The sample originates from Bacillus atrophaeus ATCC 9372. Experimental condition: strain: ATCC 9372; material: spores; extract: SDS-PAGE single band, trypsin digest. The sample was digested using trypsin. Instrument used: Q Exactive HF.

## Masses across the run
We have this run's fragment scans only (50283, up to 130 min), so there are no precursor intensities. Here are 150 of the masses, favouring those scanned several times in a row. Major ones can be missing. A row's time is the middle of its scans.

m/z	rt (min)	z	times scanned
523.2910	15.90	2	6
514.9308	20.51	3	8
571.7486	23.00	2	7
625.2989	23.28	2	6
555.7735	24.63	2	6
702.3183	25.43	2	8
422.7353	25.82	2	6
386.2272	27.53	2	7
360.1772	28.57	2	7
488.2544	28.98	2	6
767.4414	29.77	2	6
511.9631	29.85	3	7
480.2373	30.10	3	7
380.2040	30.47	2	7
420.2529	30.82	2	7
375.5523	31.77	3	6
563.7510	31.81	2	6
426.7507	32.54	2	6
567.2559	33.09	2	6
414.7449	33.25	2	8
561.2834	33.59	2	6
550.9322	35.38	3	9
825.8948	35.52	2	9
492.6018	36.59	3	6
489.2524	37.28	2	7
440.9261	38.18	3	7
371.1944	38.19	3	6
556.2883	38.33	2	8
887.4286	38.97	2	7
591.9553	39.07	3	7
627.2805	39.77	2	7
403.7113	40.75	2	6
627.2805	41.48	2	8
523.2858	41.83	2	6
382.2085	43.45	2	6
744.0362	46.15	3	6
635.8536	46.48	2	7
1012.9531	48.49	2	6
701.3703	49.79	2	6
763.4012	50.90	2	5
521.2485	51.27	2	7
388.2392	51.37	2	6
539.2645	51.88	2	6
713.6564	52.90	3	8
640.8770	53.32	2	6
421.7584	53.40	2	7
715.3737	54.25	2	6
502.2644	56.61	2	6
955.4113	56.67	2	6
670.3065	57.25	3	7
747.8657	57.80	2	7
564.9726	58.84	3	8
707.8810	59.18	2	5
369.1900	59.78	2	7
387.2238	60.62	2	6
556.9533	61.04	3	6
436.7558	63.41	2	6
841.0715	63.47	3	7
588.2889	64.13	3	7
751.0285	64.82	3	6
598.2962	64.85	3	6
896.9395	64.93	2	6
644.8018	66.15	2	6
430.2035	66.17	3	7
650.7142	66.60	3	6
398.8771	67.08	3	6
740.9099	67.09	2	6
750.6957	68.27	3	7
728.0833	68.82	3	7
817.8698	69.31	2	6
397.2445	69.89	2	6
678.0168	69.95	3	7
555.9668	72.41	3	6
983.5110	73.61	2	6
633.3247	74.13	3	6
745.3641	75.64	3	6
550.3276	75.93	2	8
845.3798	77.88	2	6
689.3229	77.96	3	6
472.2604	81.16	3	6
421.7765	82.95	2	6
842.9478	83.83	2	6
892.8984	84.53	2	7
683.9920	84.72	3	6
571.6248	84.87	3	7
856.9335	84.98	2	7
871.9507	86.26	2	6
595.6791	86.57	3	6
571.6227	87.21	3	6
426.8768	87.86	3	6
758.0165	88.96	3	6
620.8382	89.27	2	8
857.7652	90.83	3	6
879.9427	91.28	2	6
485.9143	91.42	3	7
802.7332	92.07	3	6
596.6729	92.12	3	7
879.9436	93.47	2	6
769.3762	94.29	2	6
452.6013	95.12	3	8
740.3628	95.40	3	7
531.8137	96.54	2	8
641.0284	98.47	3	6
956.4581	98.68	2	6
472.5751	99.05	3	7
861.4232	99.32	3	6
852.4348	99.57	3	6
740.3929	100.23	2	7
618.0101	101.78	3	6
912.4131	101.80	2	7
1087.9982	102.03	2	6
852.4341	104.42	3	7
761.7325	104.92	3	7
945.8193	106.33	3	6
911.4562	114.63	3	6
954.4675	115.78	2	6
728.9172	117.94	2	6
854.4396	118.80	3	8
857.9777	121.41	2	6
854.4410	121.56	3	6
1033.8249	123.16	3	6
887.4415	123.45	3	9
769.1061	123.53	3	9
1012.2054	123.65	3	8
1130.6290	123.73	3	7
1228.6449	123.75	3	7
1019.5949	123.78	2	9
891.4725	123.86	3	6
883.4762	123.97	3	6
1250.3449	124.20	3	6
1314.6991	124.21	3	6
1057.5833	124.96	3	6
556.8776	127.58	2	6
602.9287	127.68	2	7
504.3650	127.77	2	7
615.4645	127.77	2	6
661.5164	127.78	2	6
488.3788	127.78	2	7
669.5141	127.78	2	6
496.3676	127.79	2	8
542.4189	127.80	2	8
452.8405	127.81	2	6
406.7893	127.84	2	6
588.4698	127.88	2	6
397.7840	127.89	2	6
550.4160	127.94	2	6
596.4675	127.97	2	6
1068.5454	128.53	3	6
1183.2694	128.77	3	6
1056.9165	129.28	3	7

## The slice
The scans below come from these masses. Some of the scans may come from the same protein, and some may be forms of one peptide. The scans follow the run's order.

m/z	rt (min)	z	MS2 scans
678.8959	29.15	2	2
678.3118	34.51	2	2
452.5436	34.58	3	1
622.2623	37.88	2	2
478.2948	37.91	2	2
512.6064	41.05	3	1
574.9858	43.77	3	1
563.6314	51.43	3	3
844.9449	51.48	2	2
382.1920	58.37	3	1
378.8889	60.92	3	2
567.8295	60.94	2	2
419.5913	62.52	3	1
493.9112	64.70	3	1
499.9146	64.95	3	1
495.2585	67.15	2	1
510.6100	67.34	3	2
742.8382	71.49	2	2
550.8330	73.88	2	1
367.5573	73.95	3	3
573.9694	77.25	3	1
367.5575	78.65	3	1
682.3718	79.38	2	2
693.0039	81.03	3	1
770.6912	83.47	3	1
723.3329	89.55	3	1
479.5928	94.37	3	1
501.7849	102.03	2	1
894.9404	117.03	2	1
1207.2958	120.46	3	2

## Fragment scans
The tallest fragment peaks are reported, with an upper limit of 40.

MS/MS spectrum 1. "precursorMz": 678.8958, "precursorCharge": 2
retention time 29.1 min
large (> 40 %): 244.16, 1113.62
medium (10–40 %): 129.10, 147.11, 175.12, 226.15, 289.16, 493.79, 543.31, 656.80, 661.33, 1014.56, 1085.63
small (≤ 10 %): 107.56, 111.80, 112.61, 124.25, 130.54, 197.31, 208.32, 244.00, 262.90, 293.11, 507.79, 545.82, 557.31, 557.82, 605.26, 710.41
Peak identities:
* 129.10 = y1-H2O
* 147.11 = y1
* 226.15 = y2-H2O
* 244.16 = y2
* 507.79 = b9++
* 557.31 = b10++
* 557.82 = b10++ M+1
* 1014.56 = b9
* 1085.63 = a10
* 1113.62 = b10
Best match: SGTRKEELLVPK - 90%

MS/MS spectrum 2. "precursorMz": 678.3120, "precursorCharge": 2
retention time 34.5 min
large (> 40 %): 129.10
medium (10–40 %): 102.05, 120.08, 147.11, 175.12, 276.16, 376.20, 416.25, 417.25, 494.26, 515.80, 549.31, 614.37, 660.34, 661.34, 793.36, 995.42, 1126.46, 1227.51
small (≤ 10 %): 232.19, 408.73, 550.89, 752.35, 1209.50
Peak identities:
* 102.05 = immonium E
* 120.08 = immonium F
* 129.10 = y1-H2O
* 147.11 = y1
* 276.16 = y2
* 494.26 = y4
* 793.36 = y7
* 995.42 = y9
* 1126.46 = y10
* 1209.50 = b11
* 1227.51 = y11
Best match: KTMSDSPDFAEK - 99%

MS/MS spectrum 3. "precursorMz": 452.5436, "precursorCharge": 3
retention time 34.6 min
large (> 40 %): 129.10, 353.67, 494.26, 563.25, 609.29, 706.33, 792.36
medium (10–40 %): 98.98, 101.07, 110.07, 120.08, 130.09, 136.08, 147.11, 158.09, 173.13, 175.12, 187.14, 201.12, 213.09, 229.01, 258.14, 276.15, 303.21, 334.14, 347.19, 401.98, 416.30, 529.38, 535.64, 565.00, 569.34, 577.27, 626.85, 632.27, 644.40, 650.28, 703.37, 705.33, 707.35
The same neutral mass as scan 2, at another charge and at about the same time. Recurring here: that scan's y1, y2 and y4.
Peak identities:
* 120.08 = immonium F
* 129.10 = y1-H2O
* 130.09 = y1-NH3
* 147.11 = y1
* 213.09 = PD internal
* 258.14 = y2-H2O
* 276.15 = y2
* 334.14 = DFA internal
* 347.19 = y3
* 353.67 = y6++
* 494.26 = y4
* 563.25 = b5
* 609.29 = y5
* 632.27 = b6-H2O
* 650.28 = b6
* 706.33 = y6
Best match: KTMSDSPDFAEK - 99%

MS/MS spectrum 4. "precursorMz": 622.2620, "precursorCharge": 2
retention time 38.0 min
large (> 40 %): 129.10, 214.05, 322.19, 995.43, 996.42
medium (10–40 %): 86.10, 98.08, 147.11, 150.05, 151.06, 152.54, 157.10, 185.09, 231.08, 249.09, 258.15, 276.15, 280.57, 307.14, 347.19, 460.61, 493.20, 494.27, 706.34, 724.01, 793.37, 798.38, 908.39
Compared with scan 3, the neutral mass is about 112.10 Da lighter. Shared peaks include scan 3's y1, y2, y3, y4 and y6.
Peak identities:
* 129.10 = y1-H2O
* 147.11 = y1
* 185.09 = b2-CH4SO
* 231.08 = b2-H2O
* 249.09 = b2
* 258.15 = y2-H2O
* 276.15 = y2
* 347.19 = y3
* 494.27 = y4
* 706.34 = y6
* 793.37 = y7
* 908.39 = y8
* 995.43 = y9
Best match: TM[Oxidation]SDSPDFAEK - 99%

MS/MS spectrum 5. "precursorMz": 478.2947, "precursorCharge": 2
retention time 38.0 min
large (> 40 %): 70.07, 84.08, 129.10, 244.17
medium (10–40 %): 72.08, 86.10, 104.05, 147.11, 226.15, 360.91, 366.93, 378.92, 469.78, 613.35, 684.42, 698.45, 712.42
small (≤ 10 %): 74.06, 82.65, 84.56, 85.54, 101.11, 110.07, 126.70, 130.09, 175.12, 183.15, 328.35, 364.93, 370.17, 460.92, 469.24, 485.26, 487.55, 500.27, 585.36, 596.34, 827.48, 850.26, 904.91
Against scan 1, this peptide measures about 401.20 Da lighter. Shared peaks include that scan's y1 and y2. Shifted by that mass: scan 1's b9 to 613.35 (b5 here), b10 to 712.42 (b6 here).
Peak identities:
* 70.07 = immonium P
* 72.08 = immonium V
* 84.08 = immonium K-NH3
* 86.10 = immonium L/I
* 101.11 = a1
* 129.10 = y1-H2O
* 130.09 = y1-NH3
* 147.11 = y1
* 226.15 = y2-H2O
* 244.17 = y2
* 469.78 = p-NH3++
* 485.26 = EELL internal
* 500.27 = b4
* 585.36 = a5
* 613.35 = b5
* 684.42 = a6
* 698.45 = y6
* 712.42 = b6
* 827.48 = y7
Best match: KEELLVPK - 99%

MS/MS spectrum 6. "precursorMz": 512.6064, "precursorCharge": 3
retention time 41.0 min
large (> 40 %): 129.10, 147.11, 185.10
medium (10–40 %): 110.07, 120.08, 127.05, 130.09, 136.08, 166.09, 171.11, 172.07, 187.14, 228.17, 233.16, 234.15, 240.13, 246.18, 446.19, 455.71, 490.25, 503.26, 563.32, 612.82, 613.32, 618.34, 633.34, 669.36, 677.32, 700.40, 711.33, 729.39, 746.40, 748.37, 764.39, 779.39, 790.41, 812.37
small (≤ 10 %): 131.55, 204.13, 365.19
Peak identities:
* 129.10 = y1-H2O
* 130.09 = y1-NH3
* 136.08 = immonium Y
* 147.11 = y1
* 172.07 = b2
* 228.17 = y2-H2O
* 246.18 = y2
* 365.19 = y6-NH3++
* 490.25 = y4
* 503.26 = y8-NH3++
* 618.34 = y5
* 633.34 = y10++
* 677.32 = b6
* 729.39 = y6-NH3
* 746.40 = y6
* 790.41 = b7
Best match: GNVKDYLQKDEVK - 99%

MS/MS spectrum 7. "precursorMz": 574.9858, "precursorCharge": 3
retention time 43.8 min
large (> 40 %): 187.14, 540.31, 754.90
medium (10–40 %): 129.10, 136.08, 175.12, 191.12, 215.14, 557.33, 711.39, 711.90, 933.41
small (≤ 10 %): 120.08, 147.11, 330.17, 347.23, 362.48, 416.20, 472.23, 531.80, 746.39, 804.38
Peak identities:
* 120.08 = immonium F
* 175.12 = y1
* 187.14 = a2
* 215.14 = b2
* 531.80 = y9-NH3++
* 540.31 = y9++
* 711.39 = y13++
* 754.90 = y14++
Best match: TLSGGIDPAAFHRPKR - 90%

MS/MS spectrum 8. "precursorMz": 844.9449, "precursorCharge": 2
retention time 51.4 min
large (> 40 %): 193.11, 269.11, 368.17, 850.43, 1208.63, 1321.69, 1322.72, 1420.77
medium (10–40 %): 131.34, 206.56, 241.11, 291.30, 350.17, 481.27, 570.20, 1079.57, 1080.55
Peak identities:
* 241.11 = a2
* 269.11 = b2
* 350.17 = b3-H2O
* 368.17 = b3
* 481.27 = b4
* 850.43 = y7
* 1079.57 = y9
* 1208.63 = y10
* 1321.69 = y11
* 1420.77 = y12
Best match: HMVLETKPNYLSTR - 90%

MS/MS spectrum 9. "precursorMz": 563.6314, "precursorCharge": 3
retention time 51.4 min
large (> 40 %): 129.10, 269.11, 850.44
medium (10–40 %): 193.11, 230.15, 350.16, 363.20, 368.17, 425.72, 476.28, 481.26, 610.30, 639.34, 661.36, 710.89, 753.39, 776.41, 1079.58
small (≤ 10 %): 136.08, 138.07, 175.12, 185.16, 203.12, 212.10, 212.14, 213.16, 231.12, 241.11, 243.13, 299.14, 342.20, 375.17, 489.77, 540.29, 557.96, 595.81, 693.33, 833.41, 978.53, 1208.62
The same neutral mass as scan 8, at another charge and at about the same time. The peaks in common include that scan's b2, b3, b4, y7, y9 and y10.
Peak identities:
* 136.08 = immonium Y
* 175.12 = y1
* 185.16 = VL-CO internal
* 203.12 = MV-CO internal
* 212.10 = PN internal
* 212.14 = TK-H2O internal
* 213.16 = VL internal
* 230.15 = TK internal
* 231.12 = MV internal
* 241.11 = a2
* 243.13 = LE internal
* 269.11 = b2
* 342.20 = VLE internal
* 350.16 = b3-H2O
* 363.20 = y3
* 368.17 = b3
* 375.17 = PNY internal
* 425.72 = y7++
* 476.28 = y4
* 481.26 = b4
* 489.77 = y8++
* 540.29 = y9++
* 557.96 = p-NH3+++
* 595.81 = y10-H2O++
* 610.30 = b5
* 639.34 = y5
* 661.36 = y11++
* 693.33 = b6-H2O
* 710.89 = y12++
* 753.39 = y6
* 776.41 = y13++
* 833.41 = y7-NH3
* 850.44 = y7
* 978.53 = y8
* 1079.58 = y9
* 1208.62 = y10
Best match: HMVLETKPNYLSTR - 99%

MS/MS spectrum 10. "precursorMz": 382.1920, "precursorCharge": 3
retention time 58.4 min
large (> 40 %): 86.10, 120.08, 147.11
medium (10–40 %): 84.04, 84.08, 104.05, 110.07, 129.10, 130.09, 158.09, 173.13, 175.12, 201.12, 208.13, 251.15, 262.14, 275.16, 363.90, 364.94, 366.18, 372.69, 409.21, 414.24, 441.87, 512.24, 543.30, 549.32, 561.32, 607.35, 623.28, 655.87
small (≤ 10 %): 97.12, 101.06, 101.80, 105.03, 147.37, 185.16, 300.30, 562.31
Peak identities:
* 84.04 = immonium E-H2O
* 84.08 = immonium K-NH3
* 86.10 = immonium L/I
* 110.07 = immonium H
* 120.08 = immonium F
* 129.10 = y1-H2O
* 130.09 = y1-NH3
* 147.11 = y1
* 201.12 = a2
* 251.15 = LH internal
* 262.14 = y2
* 366.18 = b3
* 409.21 = y3
* 623.28 = b5
Best match: DLHEQIFDK - 98%

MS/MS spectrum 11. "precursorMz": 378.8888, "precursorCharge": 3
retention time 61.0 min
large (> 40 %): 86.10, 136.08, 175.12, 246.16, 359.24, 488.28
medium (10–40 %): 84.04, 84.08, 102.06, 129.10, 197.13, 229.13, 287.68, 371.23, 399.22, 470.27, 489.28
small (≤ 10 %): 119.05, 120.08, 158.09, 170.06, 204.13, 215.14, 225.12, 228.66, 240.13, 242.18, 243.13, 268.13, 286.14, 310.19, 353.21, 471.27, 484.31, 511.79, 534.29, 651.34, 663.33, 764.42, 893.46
Peak identities:
* 84.04 = immonium E-H2O
* 84.08 = immonium K-NH3
* 86.10 = immonium L/I
* 102.06 = immonium E
* 136.08 = immonium Y
* 158.09 = y1-NH3
* 175.12 = y1
* 215.14 = EL-CO internal
* 225.12 = EL-H2O internal
* 229.13 = y2-NH3
* 242.18 = b2
* 243.13 = EL internal
* 246.16 = y2
* 353.21 = b3-H2O
* 359.24 = y3
* 371.23 = b3
* 470.27 = y4-H2O
* 484.31 = b4
* 488.28 = y4
* 534.29 = KELY internal
* 651.34 = y5
* 764.42 = y6
* 893.46 = y7
Best match: LKELYELAR - 99%

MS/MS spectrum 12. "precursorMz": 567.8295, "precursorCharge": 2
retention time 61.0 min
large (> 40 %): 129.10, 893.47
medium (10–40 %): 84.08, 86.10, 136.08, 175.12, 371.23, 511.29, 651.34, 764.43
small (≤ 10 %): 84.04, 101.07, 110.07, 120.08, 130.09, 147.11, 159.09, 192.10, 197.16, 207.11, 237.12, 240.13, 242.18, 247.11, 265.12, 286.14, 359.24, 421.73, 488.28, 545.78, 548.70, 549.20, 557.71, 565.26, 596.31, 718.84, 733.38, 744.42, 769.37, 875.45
Same neutral mass as scan 11, in a different charge state and at about the same time. Shared peaks include that scan's b2, b3, y1, y3, y4, y5, y6 and y7.
Peak identities:
* 84.04 = immonium E-H2O
* 84.08 = immonium K-NH3
* 86.10 = immonium L/I
* 136.08 = immonium Y
* 175.12 = y1
* 242.18 = b2
* 359.24 = y3
* 371.23 = b3
* 488.28 = y4
* 511.29 = y8++
* 651.34 = y5
* 764.43 = y6
* 875.45 = y7-H2O
* 893.47 = y7
Best match: LKELYELAR - 99%

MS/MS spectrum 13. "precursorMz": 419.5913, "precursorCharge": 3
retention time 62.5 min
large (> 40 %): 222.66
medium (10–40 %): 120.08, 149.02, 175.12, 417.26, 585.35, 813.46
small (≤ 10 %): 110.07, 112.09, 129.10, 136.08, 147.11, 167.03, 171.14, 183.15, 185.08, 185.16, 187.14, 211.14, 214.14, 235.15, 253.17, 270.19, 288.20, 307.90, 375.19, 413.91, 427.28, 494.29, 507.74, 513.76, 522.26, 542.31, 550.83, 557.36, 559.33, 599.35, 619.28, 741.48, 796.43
Peak identities:
* 112.09 = immonium R-NH3
* 120.08 = immonium F
* 175.12 = y1
* 214.14 = y3-NH3++
* 222.66 = y3++
* 253.17 = b2-NH3
* 270.19 = b2
* 413.91 = p-NH3+++
* 417.26 = b3
* 427.28 = y3-NH3
* 494.29 = y8++
* 542.31 = y4-NH3
* 550.83 = y9++
* 557.36 = a5
* 559.33 = y4
* 585.35 = b5
* 796.43 = b7-NH3
* 813.46 = b7
Best match: RIFPAIDIRR - 99%

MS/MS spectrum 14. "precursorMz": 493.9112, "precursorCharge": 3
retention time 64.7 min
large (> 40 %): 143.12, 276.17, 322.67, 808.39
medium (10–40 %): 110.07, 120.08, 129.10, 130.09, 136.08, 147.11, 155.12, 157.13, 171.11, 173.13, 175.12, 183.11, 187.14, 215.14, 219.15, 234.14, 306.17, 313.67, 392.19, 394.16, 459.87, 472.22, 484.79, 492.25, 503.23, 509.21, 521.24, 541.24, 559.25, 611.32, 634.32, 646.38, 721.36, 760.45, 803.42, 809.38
Peak identities:
* 129.10 = y1-H2O
* 130.09 = y1-NH3
* 147.11 = y1
* 392.19 = y3
* 472.22 = b4
* 503.23 = y4-H2O
* 521.24 = y4
* 541.24 = b5-H2O
* 559.25 = b5
* 634.32 = y5
* 721.36 = y6
* 808.39 = y7
Best match: M[Oxidation]KD[Dehydrated]VSISSLENMK - 80% or M[Oxidation]KDVS[Dehydrated]ISSLENMK - 10%
The doubt is over which residue is modified.

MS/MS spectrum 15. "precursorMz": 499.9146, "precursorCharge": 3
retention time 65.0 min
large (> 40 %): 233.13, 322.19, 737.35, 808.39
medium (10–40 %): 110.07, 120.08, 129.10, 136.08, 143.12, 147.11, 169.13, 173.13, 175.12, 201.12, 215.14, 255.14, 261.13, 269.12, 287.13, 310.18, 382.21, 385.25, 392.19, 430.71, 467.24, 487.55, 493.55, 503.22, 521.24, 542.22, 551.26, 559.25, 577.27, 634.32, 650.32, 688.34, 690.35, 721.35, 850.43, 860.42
Peak identities:
* 129.10 = y1-H2O
* 147.11 = y1
* 261.13 = y4++
* 392.19 = y3
* 503.22 = y4-H2O
* 521.24 = y4
* 559.25 = b5-H2O
* 577.27 = b5
* 634.32 = y5
* 690.35 = b6
* 721.35 = y6
* 808.39 = y7
Best match: M[Oxidation]KDVSISSLENMK - 99%

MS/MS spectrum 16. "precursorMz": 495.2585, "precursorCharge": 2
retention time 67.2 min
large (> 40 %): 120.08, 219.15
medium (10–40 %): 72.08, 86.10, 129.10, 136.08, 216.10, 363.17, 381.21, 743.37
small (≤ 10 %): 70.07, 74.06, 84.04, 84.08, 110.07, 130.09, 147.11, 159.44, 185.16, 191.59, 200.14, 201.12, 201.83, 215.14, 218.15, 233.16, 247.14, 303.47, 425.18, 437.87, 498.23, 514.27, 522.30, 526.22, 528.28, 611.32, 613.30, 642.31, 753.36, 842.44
Peak identities:
* 72.08 = immonium V
* 74.06 = immonium T
* 84.08 = immonium K-NH3
* 120.08 = immonium F
* 129.10 = y1-H2O
* 130.09 = y1-NH3
* 136.08 = immonium Y
* 147.11 = y1
* 200.14 = y2-H2O
* 201.12 = y2-NH3
* 216.10 = TN internal
* 218.15 = y2
* 219.15 = a2
* 247.14 = b2
* 363.17 = TNF internal
* 381.21 = y3
* 425.18 = NFY internal
* 526.22 = TNFY internal
* 528.28 = y4
* 743.37 = y6
* 842.44 = y7
Best match: FVTNFYAK - 99%

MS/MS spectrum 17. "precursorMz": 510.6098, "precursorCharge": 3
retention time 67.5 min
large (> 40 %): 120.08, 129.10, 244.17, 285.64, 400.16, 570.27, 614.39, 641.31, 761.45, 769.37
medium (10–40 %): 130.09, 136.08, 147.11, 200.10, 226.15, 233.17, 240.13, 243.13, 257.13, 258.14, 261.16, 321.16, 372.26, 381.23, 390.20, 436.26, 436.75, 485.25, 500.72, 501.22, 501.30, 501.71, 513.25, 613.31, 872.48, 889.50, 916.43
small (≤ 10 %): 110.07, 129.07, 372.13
Peak identities: no assignments
Best match: no reliable match

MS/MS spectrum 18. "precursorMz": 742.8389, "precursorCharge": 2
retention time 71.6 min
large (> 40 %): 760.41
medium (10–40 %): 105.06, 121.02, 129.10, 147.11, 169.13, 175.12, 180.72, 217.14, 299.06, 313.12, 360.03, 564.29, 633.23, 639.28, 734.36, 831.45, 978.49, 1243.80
Peak identities:
* 175.12 = y1
* 217.14 = a2
* 564.29 = y5
* 760.41 = y7
* 831.45 = y8
* 978.49 = y9
Best match: IMDM[Oxidation]M[Oxidation]APVGFGQR - 65% or IM[Oxidation]DMM[Oxidation]APVGFGQR - 25%
The doubt is over which residue is modified.

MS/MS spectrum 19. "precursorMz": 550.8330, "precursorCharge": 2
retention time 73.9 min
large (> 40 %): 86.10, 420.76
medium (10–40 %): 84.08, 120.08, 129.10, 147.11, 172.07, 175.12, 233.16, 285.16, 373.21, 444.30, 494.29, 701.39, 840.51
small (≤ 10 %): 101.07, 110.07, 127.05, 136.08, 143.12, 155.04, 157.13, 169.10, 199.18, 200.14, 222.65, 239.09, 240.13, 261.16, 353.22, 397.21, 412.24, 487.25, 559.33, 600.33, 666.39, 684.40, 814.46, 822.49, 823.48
Compared with scan 13, this peptide measures about 156.10 Da lighter. Recurring here: that scan's y1, y4 and y8++. Shifted by that mass: that scan's b3 to 261.16 (b2 here).
Peak identities:
* 86.10 = immonium L/I
* 120.08 = immonium F
* 169.10 = PA internal
* 175.12 = y1
* 233.16 = a2
* 261.16 = b2
* 397.21 = PAID internal
* 412.24 = y7-NH3++
* 420.76 = y7++
* 444.30 = y3
* 494.29 = y8++
* 559.33 = y4
* 666.39 = PAIDIR internal
* 822.49 = y7-H2O
* 823.48 = y7-NH3
* 840.51 = y7
Best match: IFPAIDIRR - 99%

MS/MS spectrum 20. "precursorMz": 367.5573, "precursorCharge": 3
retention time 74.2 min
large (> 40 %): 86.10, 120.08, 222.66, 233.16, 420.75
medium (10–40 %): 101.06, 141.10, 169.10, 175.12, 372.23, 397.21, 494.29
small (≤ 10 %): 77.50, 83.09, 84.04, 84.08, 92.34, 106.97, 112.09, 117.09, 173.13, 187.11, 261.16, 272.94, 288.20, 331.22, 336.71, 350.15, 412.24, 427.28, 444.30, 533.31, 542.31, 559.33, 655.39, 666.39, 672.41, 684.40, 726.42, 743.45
The same neutral mass as scan 19, at another charge and at about the same time. Shared peaks include scan 19's b2, y1, y3, y4, y7++ and y8++.
Peak identities:
* 86.10 = immonium L/I
* 112.09 = immonium R-NH3
* 120.08 = immonium F
* 141.10 = PA-CO internal
* 169.10 = PA internal
* 175.12 = y1
* 222.66 = y3++
* 233.16 = a2
* 261.16 = b2
* 331.22 = y2
* 336.71 = y5++
* 372.23 = y6++
* 397.21 = PAID internal
* 412.24 = y7-NH3++
* 420.75 = y7++
* 427.28 = y3-NH3
* 444.30 = y3
* 494.29 = y8++
* 542.31 = y4-NH3
* 559.33 = y4
* 655.39 = y5-NH3
* 666.39 = PAIDIR internal
* 672.41 = y5
* 726.42 = y6-NH3
* 743.45 = y6
Best match: IFPAIDIRR - 99%

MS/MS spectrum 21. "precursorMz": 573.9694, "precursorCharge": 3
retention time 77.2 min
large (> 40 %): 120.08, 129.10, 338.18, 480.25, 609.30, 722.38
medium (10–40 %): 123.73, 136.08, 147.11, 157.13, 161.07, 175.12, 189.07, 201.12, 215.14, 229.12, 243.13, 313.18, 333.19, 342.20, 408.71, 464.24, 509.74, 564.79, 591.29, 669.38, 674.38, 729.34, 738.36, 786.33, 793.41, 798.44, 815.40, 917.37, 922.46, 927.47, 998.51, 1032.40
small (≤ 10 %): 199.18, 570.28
Peak identities:
* 120.08 = immonium F
* 175.12 = y1
* 215.14 = LE-CO internal
* 243.13 = LE internal
* 313.18 = GVVG internal
* 333.19 = y3
* 464.24 = b9++
* 480.25 = y4
* 591.29 = y5-H2O
* 609.30 = y5
* 669.38 = b7
* 722.38 = y6
* 793.41 = y7
* 798.44 = b8
* 922.46 = y8
* 927.47 = b9
* 998.51 = b10
Best match: IKGVVGDEEALEFGTR - 99%

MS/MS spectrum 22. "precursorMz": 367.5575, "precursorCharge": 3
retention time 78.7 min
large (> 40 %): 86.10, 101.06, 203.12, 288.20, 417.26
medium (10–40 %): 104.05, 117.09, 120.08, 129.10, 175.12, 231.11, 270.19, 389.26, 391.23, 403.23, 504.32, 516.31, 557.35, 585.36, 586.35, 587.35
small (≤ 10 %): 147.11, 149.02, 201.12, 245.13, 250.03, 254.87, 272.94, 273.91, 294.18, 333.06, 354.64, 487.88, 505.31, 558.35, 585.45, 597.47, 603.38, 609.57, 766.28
Compared with scan 13, the neutral mass is about 156.10 Da lighter. The peaks in common include that scan's b2, b3, b5 and y1. Shifted by that mass: that scan's y4 to 403.23 (y3 here).
Peak identities:
* 86.10 = immonium L/I
* 120.08 = immonium F
* 175.12 = y1
* 245.13 = FP internal
* 270.19 = b2
* 288.20 = y2
* 294.18 = y5++
* 389.26 = a3
* 403.23 = y3
* 417.26 = b3
* 516.31 = y4
* 557.35 = a5
* 585.36 = b5
* 587.35 = y5
Best match: RIFPAIDIR - 99%

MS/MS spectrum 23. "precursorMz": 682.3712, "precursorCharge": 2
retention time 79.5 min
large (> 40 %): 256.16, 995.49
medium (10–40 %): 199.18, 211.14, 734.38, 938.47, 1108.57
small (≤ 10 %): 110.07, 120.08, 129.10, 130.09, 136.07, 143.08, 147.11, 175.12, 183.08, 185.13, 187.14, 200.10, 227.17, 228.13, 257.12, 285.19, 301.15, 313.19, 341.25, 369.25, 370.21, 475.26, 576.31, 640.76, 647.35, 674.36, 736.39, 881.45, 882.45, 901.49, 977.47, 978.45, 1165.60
Peak identities:
* 120.08 = immonium F
* 143.08 = b2
* 175.12 = y1
* 185.13 = AL internal
* 199.18 = LI-CO internal
* 227.17 = LI internal
* 228.13 = IGG internal
* 256.16 = b3
* 301.15 = SNV internal
* 341.25 = a4
* 369.25 = b4
* 475.26 = y4
* 576.31 = y5
* 647.35 = y6
* 734.38 = y7
* 881.45 = y8
* 938.47 = y9
* 977.47 = y10-H2O
* 995.49 = y10
* 1108.57 = y11
Best match: AALIGGFSATSNVR - 99%

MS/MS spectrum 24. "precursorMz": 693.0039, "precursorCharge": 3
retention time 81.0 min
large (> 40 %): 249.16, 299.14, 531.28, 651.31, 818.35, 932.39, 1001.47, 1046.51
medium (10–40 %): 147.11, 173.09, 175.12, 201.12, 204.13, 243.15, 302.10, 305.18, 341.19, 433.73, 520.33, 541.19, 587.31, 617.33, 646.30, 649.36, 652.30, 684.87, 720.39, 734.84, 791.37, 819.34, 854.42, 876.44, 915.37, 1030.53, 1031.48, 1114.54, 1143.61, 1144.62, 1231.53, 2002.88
Peak identities:
* 147.11 = y1
* 201.12 = y2-NH3
* 299.14 = a2
* 305.18 = y3
* 531.28 = y5
* 646.30 = y6
* 818.35 = y8
* 915.37 = y9-NH3
* 932.39 = y9
* 1046.51 = b9
* 1231.53 = y12
Best match: YYGLLHVEAVNGDDPESAK - 90%

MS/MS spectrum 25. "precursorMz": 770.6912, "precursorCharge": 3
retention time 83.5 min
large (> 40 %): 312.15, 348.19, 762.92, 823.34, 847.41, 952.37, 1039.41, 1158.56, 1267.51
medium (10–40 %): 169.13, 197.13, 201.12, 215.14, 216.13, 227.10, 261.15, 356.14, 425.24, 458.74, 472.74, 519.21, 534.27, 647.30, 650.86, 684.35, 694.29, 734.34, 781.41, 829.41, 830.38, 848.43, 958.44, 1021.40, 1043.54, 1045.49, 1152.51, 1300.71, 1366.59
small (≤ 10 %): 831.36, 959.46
Peak identities:
* 169.13 = PV-CO internal
* 197.13 = PV internal
* 201.12 = b2
* 216.13 = SK internal
* 227.10 = PE internal
* 261.15 = y2
* 312.15 = PVD internal
* 348.19 = y3
* 356.14 = PEE internal
* 425.24 = PVDL internal
* 472.74 = b8++
* 519.21 = PEEY internal
* 534.27 = y4
* 684.35 = b6
* 694.29 = y5
* 823.34 = y6
* 829.41 = b7-H2O
* 830.38 = b7-NH3
* 847.41 = b7
* 952.37 = y7
* 1021.40 = y8-H2O
* 1039.41 = y8
* 1043.54 = b9
* 1152.51 = y9
* 1158.56 = b10
* 1267.51 = y10
* 1366.59 = y11
Best match: ISKPEEYPVDLSEEC[Carbamidomethyl]WSNK - 99%

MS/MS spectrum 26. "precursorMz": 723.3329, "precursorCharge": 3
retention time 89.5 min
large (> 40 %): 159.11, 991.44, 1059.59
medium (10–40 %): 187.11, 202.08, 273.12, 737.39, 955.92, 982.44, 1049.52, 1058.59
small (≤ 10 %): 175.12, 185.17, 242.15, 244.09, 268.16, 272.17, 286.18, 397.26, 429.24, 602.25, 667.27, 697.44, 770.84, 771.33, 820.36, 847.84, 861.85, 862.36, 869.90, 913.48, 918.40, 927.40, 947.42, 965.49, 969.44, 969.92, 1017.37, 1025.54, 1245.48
Peak identities:
* 159.11 = a2
* 187.11 = b2
* 244.09 = EN internal
* 268.16 = VVS-H2O internal
* 286.18 = VVS internal
* 397.26 = y3
* 737.39 = y6
* 770.84 = y13++
* 820.36 = y14++
* 869.90 = y15++
* 918.40 = y16-H2O++
* 927.40 = y16++
* 947.42 = y17-NH3++
* 955.92 = y17++
* 965.49 = y8
* 982.44 = y18-H2O++
* 991.44 = y18++
Best match: SVAGDVVSSTFDEVPENHIK with a calcium ion in place of two protons (+37.947 Da) (unlocalised) - 40%

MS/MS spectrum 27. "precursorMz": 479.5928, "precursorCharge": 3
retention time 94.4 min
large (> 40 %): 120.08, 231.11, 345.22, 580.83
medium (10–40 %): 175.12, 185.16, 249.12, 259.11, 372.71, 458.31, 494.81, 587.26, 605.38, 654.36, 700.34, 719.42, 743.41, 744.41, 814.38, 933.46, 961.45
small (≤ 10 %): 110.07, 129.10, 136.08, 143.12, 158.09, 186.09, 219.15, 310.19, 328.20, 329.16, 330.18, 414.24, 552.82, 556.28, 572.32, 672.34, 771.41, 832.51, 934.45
Peak identities:
* 120.08 = immonium F
* 158.09 = y1-NH3
* 175.12 = y1
* 249.12 = a2
* 259.11 = b2-H2O
* 328.20 = y3-NH3
* 329.16 = GDR internal
* 345.22 = y3
* 458.31 = y4
* 494.81 = y8++
* 572.32 = y10-NH3++
* 580.83 = y10++
* 587.26 = b5-H2O
* 605.38 = y5
* 654.36 = y11++
* 700.34 = b6-H2O
* 719.42 = y6
* 814.38 = b7-H2O
* 832.51 = y7
* 961.45 = b8-H2O
Best match: EFGDRINFIGIR - 99%

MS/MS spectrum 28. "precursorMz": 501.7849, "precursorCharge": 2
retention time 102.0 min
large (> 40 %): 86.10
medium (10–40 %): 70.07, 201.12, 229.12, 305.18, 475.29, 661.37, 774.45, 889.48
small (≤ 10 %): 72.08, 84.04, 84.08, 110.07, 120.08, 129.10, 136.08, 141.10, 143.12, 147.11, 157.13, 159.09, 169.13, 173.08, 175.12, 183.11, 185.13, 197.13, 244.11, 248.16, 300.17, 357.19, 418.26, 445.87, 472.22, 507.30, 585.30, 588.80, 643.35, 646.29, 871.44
Peak identities:
* 84.08 = immonium K-NH3
* 86.10 = immonium L/I
* 129.10 = y1-H2O
* 147.11 = y1
* 159.09 = immonium W
* 201.12 = a2
* 229.12 = b2
* 244.11 = WG internal
* 248.16 = y2
* 300.17 = IW internal
* 305.18 = y3
* 418.26 = y4
* 472.22 = DIWG internal
* 475.29 = y5
* 585.30 = b5
* 643.35 = y6-H2O
* 661.37 = y6
* 774.45 = y7
* 889.48 = y8
Best match: IDIWGIGTK - 99%

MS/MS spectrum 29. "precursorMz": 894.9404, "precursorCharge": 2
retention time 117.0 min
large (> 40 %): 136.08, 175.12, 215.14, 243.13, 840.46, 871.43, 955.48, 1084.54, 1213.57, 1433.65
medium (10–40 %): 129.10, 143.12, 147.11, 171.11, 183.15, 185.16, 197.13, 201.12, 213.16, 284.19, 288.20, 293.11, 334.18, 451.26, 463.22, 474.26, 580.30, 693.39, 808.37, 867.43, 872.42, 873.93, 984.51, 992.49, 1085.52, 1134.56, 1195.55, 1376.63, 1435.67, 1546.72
Peak identities:
* 136.08 = immonium Y
* 143.12 = LG-CO internal
* 171.11 = LG internal
* 175.12 = y1
* 215.14 = a2
* 243.13 = b2
* 288.20 = y2
* 293.11 = YE internal
* 334.18 = LGY internal
* 451.26 = y3
* 463.22 = ELGY internal
* 580.30 = y4
* 693.39 = y5
* 840.46 = y6
* 955.48 = y7
* 1084.54 = y8
* 1195.55 = y9-H2O
* 1213.57 = y9
* 1376.63 = y10
* 1433.65 = y11
* 1546.72 = y12
Best match: LELGYEEDFIEYLR - 99%

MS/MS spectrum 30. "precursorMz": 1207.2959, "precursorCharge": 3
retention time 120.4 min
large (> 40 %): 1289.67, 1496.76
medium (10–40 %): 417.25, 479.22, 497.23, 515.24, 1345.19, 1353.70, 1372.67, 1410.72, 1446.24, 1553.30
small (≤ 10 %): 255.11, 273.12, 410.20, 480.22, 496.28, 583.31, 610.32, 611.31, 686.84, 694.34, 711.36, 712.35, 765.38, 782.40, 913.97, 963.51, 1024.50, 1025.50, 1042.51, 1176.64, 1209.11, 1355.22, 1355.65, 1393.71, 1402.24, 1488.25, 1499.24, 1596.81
Peak identities:
* 255.11 = ANS-H2O internal
* 273.12 = ANS internal
* 410.20 = b4-H2O
* 417.25 = y3
* 497.23 = b5-H2O
* 515.24 = b5
* 610.32 = b6-H2O
* 611.31 = b6-NH3
* 686.84 = y11++
* 711.36 = b7-H2O
* 712.35 = b7-NH3
* 782.40 = b8-H2O
* 913.97 = y15++
* 963.51 = y16++
* 1024.50 = b10-H2O
* 1025.50 = b10-NH3
* 1042.51 = b10
* 1176.64 = y20++
* 1289.67 = y22++
* 1345.19 = y23-NH3++
* 1353.70 = y23++
* 1355.65 = y11-NH3
* 1372.67 = y11
* 1402.24 = y24-NH3++
* 1410.72 = y24++
* 1446.24 = y25++
* 1488.25 = y26-NH3++
* 1496.76 = y26++
* 1553.30 = y27++
* 1596.81 = y28++
Best match: EIANSITANQPEAELIVLLIDERPEEVTDIER - 90%

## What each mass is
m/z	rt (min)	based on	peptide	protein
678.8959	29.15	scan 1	SGTRKEELLVPK	rho
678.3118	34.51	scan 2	KTMSDSPDFAEK	rho
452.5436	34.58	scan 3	KTMSDSPDFAEK	rho
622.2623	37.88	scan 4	TM[Oxidation]SDSPDFAEK	rho
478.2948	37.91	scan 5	KEELLVPK	rho
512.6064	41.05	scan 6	GNVKDYLQKDEVK	Nucleotidyltransferase domain-containing protein (A0ABN3ZMH6)
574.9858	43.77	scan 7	TLSGGIDPAAFHRPKR	rho
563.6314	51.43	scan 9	HMVLETKPNYLSTR	rho
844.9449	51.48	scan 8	HMVLETKPNYLSTR	rho
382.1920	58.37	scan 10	DLHEQIFDK	Nicotinate phosphoribosyltransferase (A0ABM5M0H2)
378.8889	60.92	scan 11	LKELYELAR	rho
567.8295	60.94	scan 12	LKELYELAR	rho
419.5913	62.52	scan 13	RIFPAIDIRR	rho
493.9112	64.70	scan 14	M[Oxidation]KD[Dehydrated]VSISSLENMK (site uncertain)	rho
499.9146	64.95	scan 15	M[Oxidation]KDVSISSLENMK	rho
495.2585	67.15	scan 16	FVTNFYAK	Nicotinate phosphoribosyltransferase (A0ABM5M0H2)
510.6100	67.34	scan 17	unknown	-
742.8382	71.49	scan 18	IMDM[Oxidation]M[Oxidation]APVGFGQR (site uncertain)	rho
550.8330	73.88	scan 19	IFPAIDIRR	rho
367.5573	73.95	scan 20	IFPAIDIRR	rho
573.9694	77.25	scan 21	IKGVVGDEEALEFGTR	Nicotinate phosphoribosyltransferase (A0ABM5M0H2)
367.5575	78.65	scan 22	RIFPAIDIR	rho
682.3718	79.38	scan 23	AALIGGFSATSNVR	Nicotinate phosphoribosyltransferase (A0ABM5M0H2)
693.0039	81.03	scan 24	YYGLLHVEAVNGDDPESAK	rho
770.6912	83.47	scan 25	ISKPEEYPVDLSEEC[Carbamidomethyl]WSNK	Nicotinate phosphoribosyltransferase (A0ABM5M0H2)
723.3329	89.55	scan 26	SVAGDVVSSTFDEVPENHIK, carrying a calcium ion in place of two protons (+37.947 Da) at an undetermined site (only a guess)	rho, if the peptide is right
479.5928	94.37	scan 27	EFGDRINFIGIR	Nicotinate phosphoribosyltransferase (A0ABM5M0H2)
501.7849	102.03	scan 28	IDIWGIGTK	Nicotinate phosphoribosyltransferase (A0ABM5M0H2)
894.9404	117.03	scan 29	LELGYEEDFIEYLR	Nicotinate phosphoribosyltransferase (A0ABM5M0H2)
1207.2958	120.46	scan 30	EIANSITANQPEAELIVLLIDERPEEVTDIER	rho

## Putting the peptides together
- Scans 1, 2, 3, 4, 5, 7, 8, 9, 11, 12, 13, 14, 15, 18, 19, 20, 22, 24 and 30: 14 peptides of Transcription termination factor Rho (rho, A0ABM5M231). These scans cover residues 1-22, 112-130, 146-172, 189-220, 283-298, 352-373 and 384-395 of its 427 residues. Scan 26 may belong here too.
- Scans 10, 16, 21, 23, 25, 27, 28 and 29: 8 peptides of Nicotinate phosphoribosyltransferase (BATR1942_13725, A0ABM5M0H2). These scans cover residues 78-91, 148-163, 177-190, 251-262, 310-318, 406-422 and 453-471 of its 487 residues.